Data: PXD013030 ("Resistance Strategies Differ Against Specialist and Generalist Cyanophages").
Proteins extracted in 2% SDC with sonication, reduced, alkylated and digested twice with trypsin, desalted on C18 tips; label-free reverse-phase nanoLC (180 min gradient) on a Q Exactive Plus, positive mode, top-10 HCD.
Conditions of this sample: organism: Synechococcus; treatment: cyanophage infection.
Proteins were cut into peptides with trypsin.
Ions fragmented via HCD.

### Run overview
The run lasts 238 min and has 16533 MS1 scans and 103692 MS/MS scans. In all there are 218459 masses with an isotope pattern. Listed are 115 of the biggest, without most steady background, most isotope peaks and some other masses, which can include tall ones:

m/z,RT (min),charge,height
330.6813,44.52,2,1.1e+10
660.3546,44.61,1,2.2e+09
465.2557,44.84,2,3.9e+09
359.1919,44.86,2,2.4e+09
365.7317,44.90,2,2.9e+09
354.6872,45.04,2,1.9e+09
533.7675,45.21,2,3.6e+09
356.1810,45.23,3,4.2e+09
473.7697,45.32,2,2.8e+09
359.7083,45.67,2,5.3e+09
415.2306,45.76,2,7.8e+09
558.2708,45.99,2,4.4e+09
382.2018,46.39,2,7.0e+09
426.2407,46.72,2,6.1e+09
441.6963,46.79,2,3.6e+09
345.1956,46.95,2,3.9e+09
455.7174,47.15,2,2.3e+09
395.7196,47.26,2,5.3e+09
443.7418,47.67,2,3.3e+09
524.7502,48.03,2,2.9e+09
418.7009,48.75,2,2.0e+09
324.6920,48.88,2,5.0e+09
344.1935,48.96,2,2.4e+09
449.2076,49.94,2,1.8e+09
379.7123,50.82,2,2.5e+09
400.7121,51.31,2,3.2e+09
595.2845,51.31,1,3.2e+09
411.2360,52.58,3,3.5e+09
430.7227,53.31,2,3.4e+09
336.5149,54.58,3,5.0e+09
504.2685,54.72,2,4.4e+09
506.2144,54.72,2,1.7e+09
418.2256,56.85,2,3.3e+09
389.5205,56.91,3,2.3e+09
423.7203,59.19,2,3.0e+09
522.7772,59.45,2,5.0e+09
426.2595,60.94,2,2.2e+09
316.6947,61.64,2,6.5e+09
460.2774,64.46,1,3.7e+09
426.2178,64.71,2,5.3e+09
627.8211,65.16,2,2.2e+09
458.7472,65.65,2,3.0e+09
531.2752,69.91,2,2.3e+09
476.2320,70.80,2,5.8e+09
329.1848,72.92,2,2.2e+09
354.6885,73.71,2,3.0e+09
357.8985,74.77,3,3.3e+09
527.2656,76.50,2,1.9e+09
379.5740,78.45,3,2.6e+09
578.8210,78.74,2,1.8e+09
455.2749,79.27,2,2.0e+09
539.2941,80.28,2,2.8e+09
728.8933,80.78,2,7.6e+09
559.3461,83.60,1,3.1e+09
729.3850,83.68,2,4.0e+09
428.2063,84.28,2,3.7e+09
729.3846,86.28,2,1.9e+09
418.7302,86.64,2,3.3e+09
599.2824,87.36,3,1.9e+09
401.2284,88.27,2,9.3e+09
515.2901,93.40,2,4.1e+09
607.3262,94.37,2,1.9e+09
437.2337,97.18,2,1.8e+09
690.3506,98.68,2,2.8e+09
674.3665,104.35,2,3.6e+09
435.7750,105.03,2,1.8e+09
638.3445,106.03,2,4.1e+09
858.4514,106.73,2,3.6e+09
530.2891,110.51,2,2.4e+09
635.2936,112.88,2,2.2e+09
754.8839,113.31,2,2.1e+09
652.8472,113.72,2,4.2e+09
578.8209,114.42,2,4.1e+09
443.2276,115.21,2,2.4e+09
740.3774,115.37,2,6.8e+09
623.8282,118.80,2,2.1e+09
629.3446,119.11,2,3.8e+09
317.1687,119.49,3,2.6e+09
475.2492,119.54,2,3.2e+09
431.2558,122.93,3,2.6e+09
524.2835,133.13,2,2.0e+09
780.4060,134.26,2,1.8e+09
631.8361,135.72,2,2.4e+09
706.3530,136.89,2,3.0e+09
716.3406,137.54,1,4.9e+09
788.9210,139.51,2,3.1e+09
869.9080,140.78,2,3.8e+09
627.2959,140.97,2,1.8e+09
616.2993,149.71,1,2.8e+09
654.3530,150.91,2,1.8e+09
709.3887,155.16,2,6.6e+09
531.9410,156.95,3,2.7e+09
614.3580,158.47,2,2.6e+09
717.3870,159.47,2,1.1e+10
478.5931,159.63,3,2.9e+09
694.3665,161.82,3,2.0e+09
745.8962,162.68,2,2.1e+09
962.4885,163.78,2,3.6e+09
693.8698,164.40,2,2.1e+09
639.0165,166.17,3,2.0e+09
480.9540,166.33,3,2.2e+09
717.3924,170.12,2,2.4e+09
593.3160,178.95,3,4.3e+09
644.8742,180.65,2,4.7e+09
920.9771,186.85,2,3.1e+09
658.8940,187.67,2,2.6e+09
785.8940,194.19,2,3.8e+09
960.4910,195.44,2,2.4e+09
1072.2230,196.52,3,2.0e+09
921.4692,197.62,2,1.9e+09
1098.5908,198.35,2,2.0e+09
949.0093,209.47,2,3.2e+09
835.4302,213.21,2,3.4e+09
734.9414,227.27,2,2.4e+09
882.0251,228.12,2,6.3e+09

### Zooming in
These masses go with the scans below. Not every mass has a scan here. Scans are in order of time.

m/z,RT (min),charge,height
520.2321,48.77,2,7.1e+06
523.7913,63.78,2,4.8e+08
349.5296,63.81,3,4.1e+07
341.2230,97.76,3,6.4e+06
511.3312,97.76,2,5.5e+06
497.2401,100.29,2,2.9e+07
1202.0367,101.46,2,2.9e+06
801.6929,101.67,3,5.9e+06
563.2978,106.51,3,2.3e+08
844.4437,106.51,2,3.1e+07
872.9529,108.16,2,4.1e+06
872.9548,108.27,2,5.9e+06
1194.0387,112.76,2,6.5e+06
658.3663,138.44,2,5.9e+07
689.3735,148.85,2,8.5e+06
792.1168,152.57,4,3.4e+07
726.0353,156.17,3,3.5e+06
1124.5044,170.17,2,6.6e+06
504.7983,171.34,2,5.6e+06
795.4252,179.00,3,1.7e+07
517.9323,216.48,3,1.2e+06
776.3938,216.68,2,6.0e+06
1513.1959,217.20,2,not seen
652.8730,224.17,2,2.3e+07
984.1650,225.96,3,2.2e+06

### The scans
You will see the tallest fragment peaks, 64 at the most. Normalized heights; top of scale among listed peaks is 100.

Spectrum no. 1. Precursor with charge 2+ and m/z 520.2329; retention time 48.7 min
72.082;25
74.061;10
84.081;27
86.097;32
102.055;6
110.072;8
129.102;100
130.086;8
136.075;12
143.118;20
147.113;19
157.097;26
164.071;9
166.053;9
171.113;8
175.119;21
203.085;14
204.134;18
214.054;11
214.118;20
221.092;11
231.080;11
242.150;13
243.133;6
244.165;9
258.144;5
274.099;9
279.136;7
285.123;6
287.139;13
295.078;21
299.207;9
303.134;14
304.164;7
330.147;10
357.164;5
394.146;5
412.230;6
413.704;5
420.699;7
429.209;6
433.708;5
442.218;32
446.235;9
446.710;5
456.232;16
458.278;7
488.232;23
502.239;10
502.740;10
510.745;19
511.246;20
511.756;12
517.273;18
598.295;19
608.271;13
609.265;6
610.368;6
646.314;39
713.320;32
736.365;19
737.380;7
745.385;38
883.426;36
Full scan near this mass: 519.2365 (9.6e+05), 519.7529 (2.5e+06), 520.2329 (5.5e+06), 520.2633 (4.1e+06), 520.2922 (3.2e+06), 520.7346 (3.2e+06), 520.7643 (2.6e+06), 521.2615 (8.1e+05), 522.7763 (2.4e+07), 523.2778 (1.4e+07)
Peptide matches:
- M[+15.9949]M[+15.9949]VEAAAER, 0.99
Annotation: y1 (175.119), y2 (304.164), y4 (446.235), y5 (517.273), y6 (646.314), y7 (745.385), y8^2 (446.710), b2 (295.078), b3 (394.146), y4-17 (429.209), b2-64 (231.080), b3-64 (330.147), precursor-64^2 (488.232), V immonium (72.082), E immonium (102.055)
Probable co-eluting peptide: GVGLDGEHQK, charge 2, m/z 520.26; its peaks: y1 (147.113), b2 (157.097), b3 (214.118), y3 (412.230), y5 (598.295), y6 (713.320), y8 (883.426)

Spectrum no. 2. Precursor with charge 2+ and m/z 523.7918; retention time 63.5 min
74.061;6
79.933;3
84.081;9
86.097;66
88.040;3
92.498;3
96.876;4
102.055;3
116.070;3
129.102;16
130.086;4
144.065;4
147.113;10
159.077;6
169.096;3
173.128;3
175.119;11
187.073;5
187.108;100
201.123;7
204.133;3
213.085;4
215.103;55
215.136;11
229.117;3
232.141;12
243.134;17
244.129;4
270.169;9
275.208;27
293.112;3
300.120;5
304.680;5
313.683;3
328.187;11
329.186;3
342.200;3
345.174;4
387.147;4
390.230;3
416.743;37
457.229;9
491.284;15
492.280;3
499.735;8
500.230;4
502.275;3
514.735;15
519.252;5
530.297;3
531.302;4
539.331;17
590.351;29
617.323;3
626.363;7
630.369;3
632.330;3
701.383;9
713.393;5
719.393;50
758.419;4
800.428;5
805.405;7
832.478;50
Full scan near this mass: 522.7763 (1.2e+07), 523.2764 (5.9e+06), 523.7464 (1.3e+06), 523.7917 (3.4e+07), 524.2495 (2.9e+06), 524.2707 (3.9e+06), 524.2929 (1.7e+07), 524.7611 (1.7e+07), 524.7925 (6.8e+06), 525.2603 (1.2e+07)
Peptide matches:
- DVIEVTDKK, 0.99
Annotation: y1 (147.113), y2 (275.208), y4 (491.284), y5 (590.351), y6 (719.393), y7 (832.478), y7^2 (416.743), b2 (215.103), b3 (328.187), b4 (457.229), y1-18 (129.102), y1-17 (130.086), y6-18 (701.383), a1 (88.040), a2 (187.108), int(VT-28) (173.128), int(VT) (201.123), int(EV) (229.117), int(IE) (243.134), int(DK) (244.129), int(VIE) (342.200), T immonium (74.061), K-17 immonium (84.081), L/I immonium (86.097), E immonium (102.055)

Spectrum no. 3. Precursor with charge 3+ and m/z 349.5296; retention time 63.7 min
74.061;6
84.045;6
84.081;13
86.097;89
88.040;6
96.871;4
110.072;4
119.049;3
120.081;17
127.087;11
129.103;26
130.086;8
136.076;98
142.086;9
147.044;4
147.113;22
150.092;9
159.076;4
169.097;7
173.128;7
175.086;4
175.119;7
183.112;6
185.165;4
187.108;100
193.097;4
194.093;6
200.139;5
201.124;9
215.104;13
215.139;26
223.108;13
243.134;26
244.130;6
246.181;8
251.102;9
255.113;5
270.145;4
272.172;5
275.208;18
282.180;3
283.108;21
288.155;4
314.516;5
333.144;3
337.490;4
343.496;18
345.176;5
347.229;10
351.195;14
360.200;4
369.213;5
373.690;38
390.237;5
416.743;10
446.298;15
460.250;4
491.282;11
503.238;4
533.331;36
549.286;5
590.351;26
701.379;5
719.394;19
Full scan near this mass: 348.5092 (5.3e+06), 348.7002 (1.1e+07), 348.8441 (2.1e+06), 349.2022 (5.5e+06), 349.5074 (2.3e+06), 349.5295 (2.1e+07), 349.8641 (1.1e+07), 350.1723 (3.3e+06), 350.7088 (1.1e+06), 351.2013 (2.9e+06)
The same neutral mass as scan 2, at another charge and at about the same time. Recurring here: scan 2's b2, y1, y2, y4, y5, y6 and y7^2.
Peptide matches:
- DVIEVTDKK, 0.99
Annotation: y1 (147.113), y1^2 (74.061), y2 (275.208), y3 (390.237), y4 (491.282), y5 (590.351), y6 (719.394), y6^2 (360.200), y7^2 (416.743), b2 (215.104), y1-18 (129.103), y1-17 (130.086), y6-18 (701.379), y6-18^2 (351.195), a1 (88.040), a2 (187.108), int(TDK) (345.176), E-18 immonium (84.045), K-17 immonium (84.081), L/I immonium (86.097)

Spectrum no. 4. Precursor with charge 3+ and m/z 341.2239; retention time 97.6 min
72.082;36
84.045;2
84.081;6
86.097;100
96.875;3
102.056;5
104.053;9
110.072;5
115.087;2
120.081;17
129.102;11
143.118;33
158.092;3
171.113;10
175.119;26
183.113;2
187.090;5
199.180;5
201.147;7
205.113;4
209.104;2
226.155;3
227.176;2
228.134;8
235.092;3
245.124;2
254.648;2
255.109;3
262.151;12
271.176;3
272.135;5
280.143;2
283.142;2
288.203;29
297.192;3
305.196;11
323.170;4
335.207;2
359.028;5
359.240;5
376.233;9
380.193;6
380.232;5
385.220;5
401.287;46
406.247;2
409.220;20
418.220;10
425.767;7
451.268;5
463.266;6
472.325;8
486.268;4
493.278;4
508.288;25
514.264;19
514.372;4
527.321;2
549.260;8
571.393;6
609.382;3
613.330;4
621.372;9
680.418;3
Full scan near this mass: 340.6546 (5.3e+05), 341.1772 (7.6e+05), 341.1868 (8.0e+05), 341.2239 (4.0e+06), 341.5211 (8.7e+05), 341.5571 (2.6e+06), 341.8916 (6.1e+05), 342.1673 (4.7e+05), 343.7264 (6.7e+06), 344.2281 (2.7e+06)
Peptide matches:
- KPPGAGLLIR, 0.99
Annotation: y1 (175.119), y2 (288.203), y3 (401.287), y3^2 (201.147), y4 (514.372), y5 (571.393), b2 (226.155), b4 (380.232), b5 (451.268), b6 (508.288), b6^2 (254.648), b7 (621.372), y1-17 (158.092), y2-17 (271.176), b3-18 (305.196), int(GL-28) (143.118), int(GL) (171.113), int(LL-28) (199.180), int(LL) (227.176), int(PGAG) (283.142), int(PPGA) (323.170), int(PPGAG) (380.193), int(PPGAGL) (493.278), K-17 immonium (84.081), L/I immonium (86.097)

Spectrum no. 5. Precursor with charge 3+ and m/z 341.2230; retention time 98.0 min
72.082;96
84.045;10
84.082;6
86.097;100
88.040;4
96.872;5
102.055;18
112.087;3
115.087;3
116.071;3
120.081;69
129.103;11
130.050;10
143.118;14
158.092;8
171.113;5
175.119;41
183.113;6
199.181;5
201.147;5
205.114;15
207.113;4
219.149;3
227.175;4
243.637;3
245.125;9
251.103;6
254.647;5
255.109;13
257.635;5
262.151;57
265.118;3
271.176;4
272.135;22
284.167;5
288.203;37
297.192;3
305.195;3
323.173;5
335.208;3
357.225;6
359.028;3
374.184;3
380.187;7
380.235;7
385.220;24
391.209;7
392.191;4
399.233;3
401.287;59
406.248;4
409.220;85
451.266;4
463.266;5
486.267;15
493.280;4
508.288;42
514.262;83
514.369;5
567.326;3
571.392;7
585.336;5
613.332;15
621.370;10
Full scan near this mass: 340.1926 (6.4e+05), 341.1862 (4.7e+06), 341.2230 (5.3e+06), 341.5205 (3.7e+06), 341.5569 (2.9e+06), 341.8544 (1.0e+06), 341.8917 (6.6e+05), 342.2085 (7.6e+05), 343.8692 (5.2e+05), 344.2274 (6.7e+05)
Same precursor as scan 4 and at about the same time. Shared peaks include that scan's b6^2, b7, y1, y2, y3, y3^2, y4 and y5.
Peptide matches:
- KPPGAGLLIR, 0.99
Annotation: y1 (175.119), y2 (288.203), y3 (401.287), y3^2 (201.147), y4 (514.369), y5 (571.392), b5 (451.266), b6 (508.288), b6^2 (254.647), b7 (621.370), y1-17 (158.092), y2-17 (271.176), b3-18 (305.195), int(PPGA) (323.173), int(PPGAGL) (493.280), K-17 immonium (84.082), L/I immonium (86.097), R-17 immonium (112.087)

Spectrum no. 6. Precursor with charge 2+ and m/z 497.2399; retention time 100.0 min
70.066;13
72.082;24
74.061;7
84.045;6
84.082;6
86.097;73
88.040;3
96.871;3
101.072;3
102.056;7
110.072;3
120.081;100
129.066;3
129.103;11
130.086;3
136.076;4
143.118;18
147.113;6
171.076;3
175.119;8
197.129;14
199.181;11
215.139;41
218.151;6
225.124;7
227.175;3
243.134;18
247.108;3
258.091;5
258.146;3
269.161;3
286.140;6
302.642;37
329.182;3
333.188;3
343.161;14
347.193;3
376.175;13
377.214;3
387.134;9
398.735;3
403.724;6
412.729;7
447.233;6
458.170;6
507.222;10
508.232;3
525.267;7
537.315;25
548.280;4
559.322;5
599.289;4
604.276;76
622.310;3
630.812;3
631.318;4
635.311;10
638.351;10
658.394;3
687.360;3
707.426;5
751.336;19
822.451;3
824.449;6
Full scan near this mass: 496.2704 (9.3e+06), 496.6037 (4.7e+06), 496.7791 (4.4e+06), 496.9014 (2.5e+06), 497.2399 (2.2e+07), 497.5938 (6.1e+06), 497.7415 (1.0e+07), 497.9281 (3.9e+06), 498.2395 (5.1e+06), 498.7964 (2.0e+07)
Peptide matches:
- ELFPC[+57.0215]EAK, 0.99
Annotation: y1 (147.113), y2 (218.151), y3 (347.193), y4 (507.222), y5 (604.276), y5^2 (302.642), y6 (751.336), y6^2 (376.175), b2 (243.134), y1-18 (129.103), y1-17 (130.086), y3-18 (329.182), b2-18 (225.124), a1 (102.056), a2 (215.139), int(PC[+57.0215]) (258.091), int(PC[+57.0215]E) (387.134), int(PC[+57.0215]EA) (458.170), P immonium (70.066), E-18 immonium (84.045), K-17 immonium (84.082), L/I immonium (86.097), F immonium (120.081)

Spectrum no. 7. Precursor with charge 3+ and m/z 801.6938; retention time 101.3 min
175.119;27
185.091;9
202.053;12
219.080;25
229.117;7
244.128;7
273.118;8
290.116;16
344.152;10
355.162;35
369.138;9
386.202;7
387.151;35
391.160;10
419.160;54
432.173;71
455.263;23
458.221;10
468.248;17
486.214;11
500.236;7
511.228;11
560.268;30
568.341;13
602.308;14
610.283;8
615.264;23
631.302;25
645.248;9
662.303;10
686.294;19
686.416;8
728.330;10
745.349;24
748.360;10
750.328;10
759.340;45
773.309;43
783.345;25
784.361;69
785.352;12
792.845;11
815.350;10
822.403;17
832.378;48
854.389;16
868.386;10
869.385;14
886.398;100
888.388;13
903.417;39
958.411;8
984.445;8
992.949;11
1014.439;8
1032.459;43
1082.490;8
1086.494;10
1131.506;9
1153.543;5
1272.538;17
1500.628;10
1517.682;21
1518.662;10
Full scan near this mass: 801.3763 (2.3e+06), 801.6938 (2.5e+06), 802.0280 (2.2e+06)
Peptide matches:
- AM[+15.9949]AEPEQLPSSDVEASNAKPSND, 0.99
Annotation: y4 (432.173), y5 (560.268), y6 (631.302), y7 (745.349), y8 (832.378), y9 (903.417), y10 (1032.459), y15 (1517.682), y15^2 (759.340), y19^2 (992.949), b2 (219.080), b3 (290.116), b4 (419.160), b6 (645.248), b7 (773.309), b8 (886.398), b12 (1272.538), y7-17 (728.330), y8-17 (815.350), y10-18 (1014.439), y12-17^2 (615.264), y15-18^2 (750.328), y19-17^2 (984.445), b4-64 (355.162), b8-64 (822.403), b8-18 (868.386), int(PS) (185.091), int(VE) (229.117), int(ASN) (273.118), int(PSSD) (387.151), int(PEQL) (468.248)

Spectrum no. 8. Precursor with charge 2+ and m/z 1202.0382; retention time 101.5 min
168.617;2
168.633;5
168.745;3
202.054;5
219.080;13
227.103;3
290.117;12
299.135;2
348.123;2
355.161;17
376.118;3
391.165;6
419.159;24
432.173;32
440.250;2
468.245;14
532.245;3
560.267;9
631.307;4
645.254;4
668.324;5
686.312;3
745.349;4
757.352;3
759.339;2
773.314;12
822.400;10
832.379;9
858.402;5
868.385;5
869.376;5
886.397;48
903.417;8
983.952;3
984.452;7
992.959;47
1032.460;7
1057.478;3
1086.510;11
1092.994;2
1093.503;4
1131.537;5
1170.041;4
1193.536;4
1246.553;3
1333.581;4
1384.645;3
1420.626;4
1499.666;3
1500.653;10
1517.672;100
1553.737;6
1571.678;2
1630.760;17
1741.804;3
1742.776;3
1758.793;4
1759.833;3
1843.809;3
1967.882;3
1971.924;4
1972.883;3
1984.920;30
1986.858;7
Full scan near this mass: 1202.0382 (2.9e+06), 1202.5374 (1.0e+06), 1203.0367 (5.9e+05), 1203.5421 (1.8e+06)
The same neutral mass as scan 7, at another charge and at about the same time. Recurring here: that scan's y6, y7, y8, y9, y10, y15, y15^2 and y19^2.
Peptide matches:
- AM[+15.9949]AEPEQLPSSDVEASNAKPSND, 0.99
Annotation: y4 (432.173), y5 (560.267), y6 (631.307), y7 (745.349), y8 (832.379), y9 (903.417), y10 (1032.460), y11 (1131.537), y12 (1246.553), y13 (1333.581), y14 (1420.626), y15 (1517.672), y15^2 (759.339), y16 (1630.760), y19 (1984.920), y19^2 (992.959), y20^2 (1057.478), y21^2 (1092.994), b2 (219.080), b3 (290.117), b4 (419.159), b6 (645.254), b7 (773.314), b8 (886.397), b14 (1500.653), b15 (1571.678), b18 (1843.809), y15-18 (1499.666), y17-17 (1741.804), y19-17 (1967.882), y19-18^2 (983.952), y19-17^2 (984.452), b4-64 (355.161), b8-64 (822.400), b8-18 (868.385), b8-17 (869.376), a4 (391.165), a8 (858.402), precursor-64^2 (1170.041), int(EP) (227.103), int(PSN) (299.135), int(M[+15.9949]AE) (348.123), int(PEQL) (468.245), y21^2 13C (1093.503)

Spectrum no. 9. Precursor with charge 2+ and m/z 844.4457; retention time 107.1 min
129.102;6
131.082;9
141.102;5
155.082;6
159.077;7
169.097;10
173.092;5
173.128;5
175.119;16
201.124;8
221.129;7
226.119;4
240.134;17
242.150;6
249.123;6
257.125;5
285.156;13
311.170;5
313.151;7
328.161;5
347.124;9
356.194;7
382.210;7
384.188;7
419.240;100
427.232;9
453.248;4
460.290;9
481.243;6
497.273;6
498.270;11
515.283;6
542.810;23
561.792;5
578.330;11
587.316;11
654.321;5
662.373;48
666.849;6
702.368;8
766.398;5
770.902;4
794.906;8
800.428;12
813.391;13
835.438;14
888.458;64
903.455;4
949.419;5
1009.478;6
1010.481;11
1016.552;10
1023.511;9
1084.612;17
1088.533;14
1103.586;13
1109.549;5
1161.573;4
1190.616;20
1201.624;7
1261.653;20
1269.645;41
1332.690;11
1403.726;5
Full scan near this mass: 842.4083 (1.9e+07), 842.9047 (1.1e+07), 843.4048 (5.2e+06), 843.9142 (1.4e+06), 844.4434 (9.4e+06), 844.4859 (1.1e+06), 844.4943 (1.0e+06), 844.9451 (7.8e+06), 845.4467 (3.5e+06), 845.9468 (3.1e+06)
Peptide matches:
- VGQAAASSKPGSIDPFR, 0.99
Annotation: y1 (175.119), y3 (419.240), y8 (888.458), y9 (1016.552), y10 (1103.586), y11 (1190.616), y12 (1261.653), y13 (1332.690), y13^2 (666.849), y14 (1403.726), y14^2 (702.368), y15^2 (766.398), y16^2 (794.906), b3 (285.156), b4 (356.194), b5 (427.232), b6 (498.270), b9 (800.428), b14 (1269.645), b6-17 (481.243), b8-18 (654.321), a2 (129.102), precursor-18^2 (835.438), int(AS-28) (131.082), int(PG) (155.082), int(AS) (159.077), int(SI-28) (173.128), int(SI) (201.124), int(GQA) (257.125), int(GQAA) (328.161)

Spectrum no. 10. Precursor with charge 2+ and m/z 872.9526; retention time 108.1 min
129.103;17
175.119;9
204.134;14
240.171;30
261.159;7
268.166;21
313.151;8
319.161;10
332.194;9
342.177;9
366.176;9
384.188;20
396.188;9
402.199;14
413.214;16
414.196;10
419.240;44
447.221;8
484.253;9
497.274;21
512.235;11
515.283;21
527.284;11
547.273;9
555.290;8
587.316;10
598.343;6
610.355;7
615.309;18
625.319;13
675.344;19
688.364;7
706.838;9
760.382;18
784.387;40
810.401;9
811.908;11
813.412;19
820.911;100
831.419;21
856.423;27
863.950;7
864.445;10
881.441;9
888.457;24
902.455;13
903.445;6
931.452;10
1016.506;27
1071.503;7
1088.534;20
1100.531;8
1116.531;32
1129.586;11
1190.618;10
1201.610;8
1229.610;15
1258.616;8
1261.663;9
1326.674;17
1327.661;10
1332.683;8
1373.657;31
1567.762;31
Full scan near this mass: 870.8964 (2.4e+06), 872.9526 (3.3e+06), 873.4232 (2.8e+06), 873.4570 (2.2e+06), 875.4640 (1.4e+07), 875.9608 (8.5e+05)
Peptide matches:
- [+57.0215]-VGQAAASSKPGSIDPFR, 0.30
Annotation: y1 (175.119), y3 (419.240), y8 (888.457), y11 (1190.618), y12 (1261.663), y13 (1332.683), b3 (342.177), b4 (413.214), b5 (484.253), b6 (555.290), b14 (1326.674), b4-17 (396.188), a1 (129.103), precursor-18^2 (863.950), precursor-17^2 (864.445)

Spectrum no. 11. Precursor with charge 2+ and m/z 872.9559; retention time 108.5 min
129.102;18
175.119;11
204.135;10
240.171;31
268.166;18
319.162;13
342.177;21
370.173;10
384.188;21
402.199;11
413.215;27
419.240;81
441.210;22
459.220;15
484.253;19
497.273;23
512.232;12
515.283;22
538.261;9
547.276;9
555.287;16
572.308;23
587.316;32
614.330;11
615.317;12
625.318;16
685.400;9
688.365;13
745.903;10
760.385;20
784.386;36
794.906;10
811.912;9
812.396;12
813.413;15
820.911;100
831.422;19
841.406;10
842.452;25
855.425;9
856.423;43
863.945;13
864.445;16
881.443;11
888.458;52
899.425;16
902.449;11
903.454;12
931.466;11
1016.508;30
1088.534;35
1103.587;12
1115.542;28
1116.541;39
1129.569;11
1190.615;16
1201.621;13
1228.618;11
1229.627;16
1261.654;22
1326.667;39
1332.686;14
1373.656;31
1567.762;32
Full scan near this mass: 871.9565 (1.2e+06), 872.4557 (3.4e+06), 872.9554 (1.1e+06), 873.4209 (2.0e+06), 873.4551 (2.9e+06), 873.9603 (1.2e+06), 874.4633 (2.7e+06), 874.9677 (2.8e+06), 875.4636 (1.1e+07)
Compared with scan 9, this peptide measures about 57.02 Da heavier. Recurring here: that scan's y1, y3, y8, y10, y11, y12, y13 and y16^2. Shifted by that mass: that scan's b3 to 342.177, b4 to 413.215, b5 to 484.253, b6 to 555.287, b14 to 1326.667.
Peptide matches:
- [+57.0215]-VGQAAASSKPGSIDPFR, 0.60
Annotation: y1 (175.119), y3 (419.240), y8 (888.458), y10 (1103.587), y11 (1190.615), y12 (1261.654), y13 (1332.686), y16^2 (794.906), b3 (342.177), b4 (413.215), b5 (484.253), b6 (555.287), b14 (1326.667), b6-17 (538.261), a1 (129.102), precursor-18^2 (863.945), precursor-17^2 (864.445)

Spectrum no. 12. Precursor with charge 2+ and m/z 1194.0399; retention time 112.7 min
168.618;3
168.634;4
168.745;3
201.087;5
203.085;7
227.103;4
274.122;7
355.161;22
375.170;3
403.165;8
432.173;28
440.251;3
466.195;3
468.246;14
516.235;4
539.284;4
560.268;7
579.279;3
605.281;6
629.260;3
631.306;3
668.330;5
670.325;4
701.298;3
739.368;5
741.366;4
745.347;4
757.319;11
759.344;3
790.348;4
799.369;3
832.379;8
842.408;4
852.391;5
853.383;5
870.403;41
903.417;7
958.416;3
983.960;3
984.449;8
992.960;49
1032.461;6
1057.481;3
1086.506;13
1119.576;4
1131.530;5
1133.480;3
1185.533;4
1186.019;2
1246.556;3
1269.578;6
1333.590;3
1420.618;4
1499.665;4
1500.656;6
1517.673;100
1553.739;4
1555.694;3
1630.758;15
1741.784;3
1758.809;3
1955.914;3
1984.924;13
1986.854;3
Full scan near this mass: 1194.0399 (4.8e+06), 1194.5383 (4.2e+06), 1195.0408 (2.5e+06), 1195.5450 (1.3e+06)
Relative to scan 7, the neutral mass is about 15.99 Da lighter. Recurring here: scan 7's y6, y7, y8, y9, y10, y15, y15^2 and y19^2. Moved by the same mass: scan 7's b2 to 203.085, b3 to 274.122, b4 to 403.165, b6 to 629.260, b7 to 757.319.
Peptide matches:
- AMAEPEQLPSSDVEASNAKPSND, 0.99
Annotation: y4 (432.173), y5 (560.268), y6 (631.306), y7 (745.347), y8 (832.379), y9 (903.417), y10 (1032.461), y11 (1131.530), y12 (1246.556), y13 (1333.590), y14 (1420.618), y15 (1517.673), y15^2 (759.344), y16 (1630.758), y17 (1758.809), y19 (1984.924), y19^2 (992.960), y20^2 (1057.481), b2 (203.085), b3 (274.122), b4 (403.165), b6 (629.260), b7 (757.319), b8 (870.403), b15 (1555.694), b19 (1955.914), y15-18 (1499.665), y15-17 (1500.656), y17-17 (1741.784), y19-18^2 (983.960), y19-17^2 (984.449), b8-18 (852.391), b8-17 (853.383), a4 (375.170), a8 (842.408), precursor-17^2 (1185.533), int(AE) (201.087), int(EP) (227.103), int(PEQ) (355.161), int(PEQL) (468.246)

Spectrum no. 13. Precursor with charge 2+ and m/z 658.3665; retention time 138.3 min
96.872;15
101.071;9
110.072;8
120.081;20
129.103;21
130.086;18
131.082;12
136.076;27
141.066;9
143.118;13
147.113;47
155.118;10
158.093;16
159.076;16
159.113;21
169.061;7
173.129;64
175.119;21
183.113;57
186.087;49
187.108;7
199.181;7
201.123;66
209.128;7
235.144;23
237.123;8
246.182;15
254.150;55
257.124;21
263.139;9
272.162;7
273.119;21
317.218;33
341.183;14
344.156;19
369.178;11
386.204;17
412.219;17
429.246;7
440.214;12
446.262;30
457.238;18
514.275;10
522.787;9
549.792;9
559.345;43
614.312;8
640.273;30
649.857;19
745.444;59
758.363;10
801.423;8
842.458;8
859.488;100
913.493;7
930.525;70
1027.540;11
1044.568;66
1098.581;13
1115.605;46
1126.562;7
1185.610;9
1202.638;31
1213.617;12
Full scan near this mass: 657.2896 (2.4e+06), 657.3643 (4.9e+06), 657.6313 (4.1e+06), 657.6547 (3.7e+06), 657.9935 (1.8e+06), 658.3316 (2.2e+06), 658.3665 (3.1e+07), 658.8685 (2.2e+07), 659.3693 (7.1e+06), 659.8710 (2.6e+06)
Peptide matches:
- LSANANSVLEAVK, 0.99
Annotation: y1 (147.113), y2 (246.182), y3 (317.218), y4 (446.262), y5 (559.345), y7 (745.444), y8 (859.488), y9 (930.525), y10 (1044.568), y10^2 (522.787), y11 (1115.605), y12 (1202.638), b2 (201.123), b3 (272.162), b4 (386.204), b5 (457.238), y1-18 (129.103), y1-17 (130.086), y8-17 (842.458), y9-17 (913.493), y10-17 (1027.540), y10-17^2 (514.275), y11-17 (1098.581), y11-17^2 (549.792), y12-17 (1185.610), b2-18 (183.113), b3-18 (254.150), b4-17 (369.178), b5-17 (440.214), a2 (173.129), a5 (429.246), precursor-17^2 (649.857), int(SA-28) (131.082), int(SA-18) (141.066), int(AN-28) (158.093), int(SA) (159.076), int(SV-28) (159.113), int(AN) (186.087), int(SV) (187.108), int(ANA) (257.124), int(SAN) (273.119), int(SANA) (344.156)

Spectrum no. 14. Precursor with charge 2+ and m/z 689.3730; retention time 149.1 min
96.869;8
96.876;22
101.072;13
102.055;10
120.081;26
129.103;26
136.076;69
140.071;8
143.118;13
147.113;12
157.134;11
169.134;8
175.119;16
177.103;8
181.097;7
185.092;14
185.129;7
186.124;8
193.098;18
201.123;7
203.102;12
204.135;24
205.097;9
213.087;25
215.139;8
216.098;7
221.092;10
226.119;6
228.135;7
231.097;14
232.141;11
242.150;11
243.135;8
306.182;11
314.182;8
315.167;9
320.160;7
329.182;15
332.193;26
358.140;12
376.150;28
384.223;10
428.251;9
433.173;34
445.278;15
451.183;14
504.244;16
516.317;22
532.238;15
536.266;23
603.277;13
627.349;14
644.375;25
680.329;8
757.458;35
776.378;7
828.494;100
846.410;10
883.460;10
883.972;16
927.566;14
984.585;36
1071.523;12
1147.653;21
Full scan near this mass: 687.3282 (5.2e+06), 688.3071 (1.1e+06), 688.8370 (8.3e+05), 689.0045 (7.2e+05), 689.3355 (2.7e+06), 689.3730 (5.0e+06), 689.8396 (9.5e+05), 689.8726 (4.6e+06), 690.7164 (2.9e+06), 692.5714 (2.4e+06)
Peptide matches:
- ETYGVALQALQGK, 0.99
Annotation: y1 (147.113), y2 (204.135), y3 (332.193), y4 (445.278), y5 (516.317), y6 (644.375), y7 (757.458), y8 (828.494), y9 (927.566), y10 (984.585), y11 (1147.653), b2 (231.097), b4 (451.183), y1-18 (129.103), y2-18 (186.124), y3-17 (315.167), y4-17 (428.251), y6-17 (627.349), y6-17^2 (314.182), b2-18 (213.087), b3-18 (376.150), b4-18 (433.173), b5-18 (532.238), b6-18 (603.277), a1 (102.055), a2 (203.102), int(AL-28) (157.134), int(AL) (185.129), int(YG-28) (193.098), int(YG) (221.092), int(GVA) (228.135), int(LQ) (242.150), int(YGV) (320.160), int(ALQA) (384.223), Q immonium (101.072), Y immonium (136.076)

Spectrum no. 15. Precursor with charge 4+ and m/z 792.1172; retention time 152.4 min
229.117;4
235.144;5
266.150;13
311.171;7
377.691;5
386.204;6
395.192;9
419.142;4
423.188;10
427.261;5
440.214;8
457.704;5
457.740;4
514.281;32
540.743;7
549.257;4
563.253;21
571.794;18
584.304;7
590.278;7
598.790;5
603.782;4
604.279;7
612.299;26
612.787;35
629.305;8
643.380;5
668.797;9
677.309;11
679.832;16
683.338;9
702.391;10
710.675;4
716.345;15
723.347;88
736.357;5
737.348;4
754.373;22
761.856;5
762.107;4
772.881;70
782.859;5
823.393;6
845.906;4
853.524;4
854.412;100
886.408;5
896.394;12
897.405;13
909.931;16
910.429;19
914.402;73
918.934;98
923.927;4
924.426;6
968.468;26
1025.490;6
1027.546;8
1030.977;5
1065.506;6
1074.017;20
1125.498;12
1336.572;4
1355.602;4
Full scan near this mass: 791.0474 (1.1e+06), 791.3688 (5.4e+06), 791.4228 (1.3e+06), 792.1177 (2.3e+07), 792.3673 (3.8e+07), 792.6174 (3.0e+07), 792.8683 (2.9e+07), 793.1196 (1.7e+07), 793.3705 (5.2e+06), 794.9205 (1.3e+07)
Peptide matches: unknown

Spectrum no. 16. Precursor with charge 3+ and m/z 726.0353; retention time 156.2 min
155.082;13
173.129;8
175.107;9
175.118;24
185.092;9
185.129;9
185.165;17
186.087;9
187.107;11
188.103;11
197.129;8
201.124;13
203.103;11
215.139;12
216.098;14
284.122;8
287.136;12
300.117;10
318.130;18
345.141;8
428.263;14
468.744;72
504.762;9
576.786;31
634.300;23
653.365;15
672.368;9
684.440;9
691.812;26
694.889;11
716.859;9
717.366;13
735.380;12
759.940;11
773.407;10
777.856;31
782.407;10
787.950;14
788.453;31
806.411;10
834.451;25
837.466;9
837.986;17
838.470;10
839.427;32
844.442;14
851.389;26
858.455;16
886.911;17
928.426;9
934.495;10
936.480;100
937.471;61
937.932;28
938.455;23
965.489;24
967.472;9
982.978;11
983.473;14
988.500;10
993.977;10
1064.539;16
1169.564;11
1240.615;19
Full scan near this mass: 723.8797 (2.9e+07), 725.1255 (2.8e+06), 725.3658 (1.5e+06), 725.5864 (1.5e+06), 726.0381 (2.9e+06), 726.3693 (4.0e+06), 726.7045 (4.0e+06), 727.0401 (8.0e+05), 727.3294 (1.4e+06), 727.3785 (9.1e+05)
Peptide matches:
- GLVAHQEVMFGAPGETYTLR, 0.99
Annotation: y1 (175.118), y5 (653.365), y6 (782.407), y7 (839.427), y8 (936.480), y8^2 (468.744), y10 (1064.539), b7 (735.380), b8 (834.451), b9 (965.489), b12 (1240.615), b7-18 (717.366), int(PGE) (284.122)

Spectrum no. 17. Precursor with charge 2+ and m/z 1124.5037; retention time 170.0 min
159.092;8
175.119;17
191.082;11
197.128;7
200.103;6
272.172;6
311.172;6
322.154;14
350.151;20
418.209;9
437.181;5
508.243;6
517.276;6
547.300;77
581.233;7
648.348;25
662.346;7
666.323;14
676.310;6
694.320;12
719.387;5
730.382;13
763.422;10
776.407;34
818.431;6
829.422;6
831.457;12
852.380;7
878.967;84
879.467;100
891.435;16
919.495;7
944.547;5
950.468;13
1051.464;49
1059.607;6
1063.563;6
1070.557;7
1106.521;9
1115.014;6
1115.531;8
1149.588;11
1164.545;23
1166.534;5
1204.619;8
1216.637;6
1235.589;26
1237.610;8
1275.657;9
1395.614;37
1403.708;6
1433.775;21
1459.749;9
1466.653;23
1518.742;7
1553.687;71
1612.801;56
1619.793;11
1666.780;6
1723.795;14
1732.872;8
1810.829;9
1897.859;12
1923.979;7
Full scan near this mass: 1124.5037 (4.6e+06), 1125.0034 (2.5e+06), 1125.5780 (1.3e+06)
Peptide matches:
- YWSSGISAC[+57.0215]AIC[+57.0215]DGATPQFR at M+1, 0.99
Annotation: y1 (175.119), y4 (547.300), y5 (648.348), y6 (719.387), y7 (776.407), y8 (891.435), y9 (1051.464), y10 (1164.545), y11 (1235.589), y12 (1395.614), y13 (1466.653), y14 (1553.687), y15 (1666.780), y16 (1723.795), y17 (1810.829), y18 (1897.859), b2 (350.151), b3 (437.181), b5 (581.233), b6 (694.320), b6-18 (676.310), a2 (322.154), a6 (666.323), W immonium (159.092)

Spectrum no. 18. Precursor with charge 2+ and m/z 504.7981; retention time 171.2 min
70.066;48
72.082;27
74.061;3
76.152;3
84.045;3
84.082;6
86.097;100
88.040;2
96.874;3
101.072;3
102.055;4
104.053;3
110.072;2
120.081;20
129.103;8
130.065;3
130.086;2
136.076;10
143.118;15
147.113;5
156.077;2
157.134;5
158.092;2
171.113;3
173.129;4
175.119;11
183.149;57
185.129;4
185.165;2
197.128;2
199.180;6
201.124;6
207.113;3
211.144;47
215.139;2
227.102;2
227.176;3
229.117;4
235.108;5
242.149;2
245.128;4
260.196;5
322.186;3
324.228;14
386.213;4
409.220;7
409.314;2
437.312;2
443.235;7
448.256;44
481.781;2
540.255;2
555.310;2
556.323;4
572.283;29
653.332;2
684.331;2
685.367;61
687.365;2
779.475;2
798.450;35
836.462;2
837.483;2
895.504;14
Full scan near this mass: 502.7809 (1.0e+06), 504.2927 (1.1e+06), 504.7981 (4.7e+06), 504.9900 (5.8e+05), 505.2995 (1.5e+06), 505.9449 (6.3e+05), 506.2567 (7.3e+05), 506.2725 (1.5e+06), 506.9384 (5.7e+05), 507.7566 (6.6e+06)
Peptide matches:
- LPILYSFR, 0.99
Annotation: y1 (175.119), y2 (322.186), y3 (409.220), y4 (572.283), y5 (685.367), y6 (798.450), y7 (895.504), y7^2 (448.256), b2 (211.144), b3 (324.228), b4 (437.312), y1-17 (158.092), a2 (183.149), a4 (409.314), int(IL-28) (199.180), int(SF-28) (207.113), int(IL) (227.176), int(SF) (235.108), P immonium (70.066), L/I immonium (86.097), F immonium (120.081), Y immonium (136.076)

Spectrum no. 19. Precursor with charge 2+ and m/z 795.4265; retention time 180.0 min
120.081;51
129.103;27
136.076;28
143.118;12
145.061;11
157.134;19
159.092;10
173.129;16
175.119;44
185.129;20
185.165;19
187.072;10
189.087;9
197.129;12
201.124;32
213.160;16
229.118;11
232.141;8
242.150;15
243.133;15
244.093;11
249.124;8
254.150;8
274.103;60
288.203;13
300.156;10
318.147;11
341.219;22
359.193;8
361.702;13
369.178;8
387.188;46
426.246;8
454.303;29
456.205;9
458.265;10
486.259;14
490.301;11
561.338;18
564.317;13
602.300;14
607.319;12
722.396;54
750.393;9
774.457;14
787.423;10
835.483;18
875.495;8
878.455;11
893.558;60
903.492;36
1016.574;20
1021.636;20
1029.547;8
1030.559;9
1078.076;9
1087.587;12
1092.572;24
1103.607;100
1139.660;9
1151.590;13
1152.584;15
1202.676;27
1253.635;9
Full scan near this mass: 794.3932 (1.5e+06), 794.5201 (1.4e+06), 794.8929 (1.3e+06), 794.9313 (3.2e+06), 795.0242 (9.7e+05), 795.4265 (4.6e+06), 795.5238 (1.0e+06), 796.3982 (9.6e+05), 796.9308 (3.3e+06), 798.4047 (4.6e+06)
Peptide matches:
- SGELVSLENVATLTR at M+1, 0.90
Annotation: y1 (175.119), y4 (490.301), y5 (561.338), y8 (903.492), y9 (1016.574), y10 (1103.607), y11 (1202.676), b2 (145.061), b3 (274.103), b4 (387.188), b5 (486.259), b4-18 (369.178), a4 (359.193), a5 (458.265), int(GEL) (300.156)

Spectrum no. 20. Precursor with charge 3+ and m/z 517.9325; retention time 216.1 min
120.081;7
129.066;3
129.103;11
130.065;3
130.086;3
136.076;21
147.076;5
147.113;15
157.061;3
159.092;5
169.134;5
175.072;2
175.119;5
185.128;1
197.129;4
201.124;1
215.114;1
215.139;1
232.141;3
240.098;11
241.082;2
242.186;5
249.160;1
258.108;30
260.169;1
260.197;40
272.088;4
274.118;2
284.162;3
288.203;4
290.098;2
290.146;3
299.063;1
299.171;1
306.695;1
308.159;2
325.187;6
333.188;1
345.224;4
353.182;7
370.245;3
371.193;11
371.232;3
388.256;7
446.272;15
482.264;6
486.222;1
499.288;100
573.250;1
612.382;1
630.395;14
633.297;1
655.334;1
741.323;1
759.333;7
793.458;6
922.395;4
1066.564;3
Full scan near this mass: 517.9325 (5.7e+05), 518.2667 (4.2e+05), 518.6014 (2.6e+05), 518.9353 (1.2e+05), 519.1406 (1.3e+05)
Peptide matches:
- SSDPVSWYLATIGR, 0.99
Annotation: y1 (175.119), y2 (232.141), y3 (345.224), y4 (446.272), y6 (630.395), y7 (793.458), y9 (1066.564), b2 (175.072), b3 (290.098), b5 (486.222), b6 (573.250), b7 (759.333), b8 (922.395), y2-17 (215.114), y6-18 (612.382), y6-18^2 (306.695), b2-18 (157.061), b3-18 (272.088), b7-18 (741.323), a2 (147.076), int(PVS) (284.162), Y immonium (136.076), W immonium (159.092)

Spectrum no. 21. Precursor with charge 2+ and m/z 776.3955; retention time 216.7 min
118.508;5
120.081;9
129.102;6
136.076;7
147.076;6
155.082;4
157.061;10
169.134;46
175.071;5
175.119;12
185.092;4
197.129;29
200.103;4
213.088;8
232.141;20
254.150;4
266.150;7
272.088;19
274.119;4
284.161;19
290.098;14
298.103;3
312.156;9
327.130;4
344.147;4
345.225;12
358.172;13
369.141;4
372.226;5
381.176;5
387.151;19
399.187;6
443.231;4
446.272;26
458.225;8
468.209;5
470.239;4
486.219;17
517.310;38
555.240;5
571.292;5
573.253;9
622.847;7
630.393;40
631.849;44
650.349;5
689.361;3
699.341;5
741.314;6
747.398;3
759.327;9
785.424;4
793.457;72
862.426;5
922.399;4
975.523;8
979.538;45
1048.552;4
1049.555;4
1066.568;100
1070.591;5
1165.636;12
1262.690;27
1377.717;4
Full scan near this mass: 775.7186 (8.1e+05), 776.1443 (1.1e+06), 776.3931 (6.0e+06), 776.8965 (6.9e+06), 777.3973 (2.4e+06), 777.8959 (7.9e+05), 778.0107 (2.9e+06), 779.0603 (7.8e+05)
The same neutral mass as scan 20, in a different charge state. The peaks in common include scan 20's b8, y1, y2, y3, y4, y6, y7 and y9.
Peptide matches:
- SSDPVSWYLATIGR, 0.99
Annotation: y1 (175.119), y2 (232.141), y3 (345.225), y4 (446.272), y5 (517.310), y6 (630.393), y7 (793.457), y8 (979.538), y9 (1066.568), y10 (1165.636), y11 (1262.690), y11^2 (631.849), y12 (1377.717), y12^2 (689.361), b2 (175.071), b3 (290.098), b4 (387.151), b5 (486.219), b6 (573.253), b7 (759.327), b8 (922.399), y9-18 (1048.552), y11-18^2 (622.847), b2-18 (157.061), b3-18 (272.088), b4-18 (369.141), b5-18 (468.209), b6-18 (555.240), b7-18 (741.314), a2 (147.076), a5 (458.225), int(PV-28) (169.134), int(DP-28) (185.092), int(PV) (197.129), int(DP) (213.088), int(PVS-18) (266.150), int(SW) (274.119), int(PVS) (284.161), int(DPV) (312.156), int(SDPV) (399.187), int(PVSW) (470.239), Y immonium (136.076), y9-18 13C (1049.555)

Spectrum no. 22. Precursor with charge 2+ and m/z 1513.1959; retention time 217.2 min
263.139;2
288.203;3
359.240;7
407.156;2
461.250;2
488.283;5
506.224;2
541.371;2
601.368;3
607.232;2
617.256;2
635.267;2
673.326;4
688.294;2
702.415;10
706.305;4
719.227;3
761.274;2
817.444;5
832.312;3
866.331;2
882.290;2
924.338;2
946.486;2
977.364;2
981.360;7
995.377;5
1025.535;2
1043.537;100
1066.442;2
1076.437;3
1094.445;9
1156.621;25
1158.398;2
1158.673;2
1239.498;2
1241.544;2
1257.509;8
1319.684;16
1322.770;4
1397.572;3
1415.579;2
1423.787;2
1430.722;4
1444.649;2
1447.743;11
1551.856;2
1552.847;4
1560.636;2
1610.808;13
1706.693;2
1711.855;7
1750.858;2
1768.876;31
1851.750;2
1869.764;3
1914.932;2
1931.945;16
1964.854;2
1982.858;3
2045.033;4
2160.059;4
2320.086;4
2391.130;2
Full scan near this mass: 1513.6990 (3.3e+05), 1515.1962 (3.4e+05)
Peptide matches:
- VYAGDEAC[+57.0215]DLYGTYQYLPEDTLEAIR, 0.99
Annotation: y2 (288.203), y3 (359.240), y4 (488.283), y5 (601.368), y6 (702.415), y7 (817.444), y8 (946.486), y9 (1043.537), y10 (1156.621), y11 (1319.684), y12 (1447.743), y13 (1610.808), y14 (1711.855), y15 (1768.876), y16 (1931.945), y17 (2045.033), y18 (2160.059), y19 (2320.086), y20 (2391.130), b2 (263.139), b5 (506.224), b6 (635.267), b7 (706.305), b8 (866.331), b9 (981.360), b10 (1094.445), b11 (1257.509), b13 (1415.579), b15 (1706.693), b16 (1869.764), b17 (1982.858), y9-18 (1025.535), y12-17 (1430.722), y15-18 (1750.858), b6-18 (617.256), b7-18 (688.294), b10-18 (1076.437), b11-18 (1239.498), b13-18 (1397.572), b14-18 (1560.636), b16-18 (1851.750), b17-18 (1964.854), int(YAGD) (407.156)

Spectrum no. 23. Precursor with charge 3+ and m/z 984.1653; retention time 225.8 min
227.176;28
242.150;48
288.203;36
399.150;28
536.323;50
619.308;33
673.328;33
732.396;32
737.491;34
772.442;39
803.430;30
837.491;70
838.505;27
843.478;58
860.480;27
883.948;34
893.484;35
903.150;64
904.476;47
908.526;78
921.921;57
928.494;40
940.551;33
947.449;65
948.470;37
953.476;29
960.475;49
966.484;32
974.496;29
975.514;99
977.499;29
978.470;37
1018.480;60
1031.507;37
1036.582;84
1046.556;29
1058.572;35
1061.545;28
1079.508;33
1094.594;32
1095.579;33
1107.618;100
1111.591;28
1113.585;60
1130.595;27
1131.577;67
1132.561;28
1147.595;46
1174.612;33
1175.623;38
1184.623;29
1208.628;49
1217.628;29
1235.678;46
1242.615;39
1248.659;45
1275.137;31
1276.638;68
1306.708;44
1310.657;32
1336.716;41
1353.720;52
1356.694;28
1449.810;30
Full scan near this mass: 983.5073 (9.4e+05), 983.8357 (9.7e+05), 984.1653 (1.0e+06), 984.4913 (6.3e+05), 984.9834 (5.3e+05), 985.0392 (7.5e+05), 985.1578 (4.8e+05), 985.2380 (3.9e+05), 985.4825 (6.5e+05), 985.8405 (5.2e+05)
Peptide matches:
- QLSGILTGDLDPDEGMAQAQASTITLFR at M+2, 0.90
Annotation: y4 (536.323), y7 (837.491), y8 (908.526), y9 (1036.582), y10 (1107.618), y11 (1235.678), y12 (1306.708), y25^2 (1310.657), b2 (242.150), b11 (1113.585), b11-18 (1095.579), precursor-18^3 (977.499), int(PDEG) (399.150)

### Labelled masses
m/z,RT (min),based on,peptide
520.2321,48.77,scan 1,M[+15.9949]M[+15.9949]VEAAAER
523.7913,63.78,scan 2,DVIEVTDKK
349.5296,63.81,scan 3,DVIEVTDKK
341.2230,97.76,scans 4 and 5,KPPGAGLLIR
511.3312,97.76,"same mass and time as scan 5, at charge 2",KPPGAGLLIR
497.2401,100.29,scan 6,ELFPC[+57.0215]EAK
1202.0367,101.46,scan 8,AM[+15.9949]AEPEQLPSSDVEASNAKPSND
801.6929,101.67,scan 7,AM[+15.9949]AEPEQLPSSDVEASNAKPSND
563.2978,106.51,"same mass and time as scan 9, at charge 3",VGQAAASSKPGSIDPFR
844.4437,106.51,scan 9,VGQAAASSKPGSIDPFR
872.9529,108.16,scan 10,[+57.0215]-VGQAAASSKPGSIDPFR (only a guess)
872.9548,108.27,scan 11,[+57.0215]-VGQAAASSKPGSIDPFR (uncertain)
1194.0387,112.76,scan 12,AMAEPEQLPSSDVEASNAKPSND
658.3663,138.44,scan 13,LSANANSVLEAVK
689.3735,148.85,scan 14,ETYGVALQALQGK
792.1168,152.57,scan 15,unknown
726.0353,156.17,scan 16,GLVAHQEVMFGAPGETYTLR
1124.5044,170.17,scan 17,YWSSGISAC[+57.0215]AIC[+57.0215]DGATPQFR at M+1
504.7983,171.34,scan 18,LPILYSFR
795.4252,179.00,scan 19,SGELVSLENVATLTR at M+1
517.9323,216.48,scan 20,SSDPVSWYLATIGR
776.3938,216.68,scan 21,SSDPVSWYLATIGR
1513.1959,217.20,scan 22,VYAGDEAC[+57.0215]DLYGTYQYLPEDTLEAIR
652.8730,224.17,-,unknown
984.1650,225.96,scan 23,QLSGILTGDLDPDEGMAQAQASTITLFR at M+2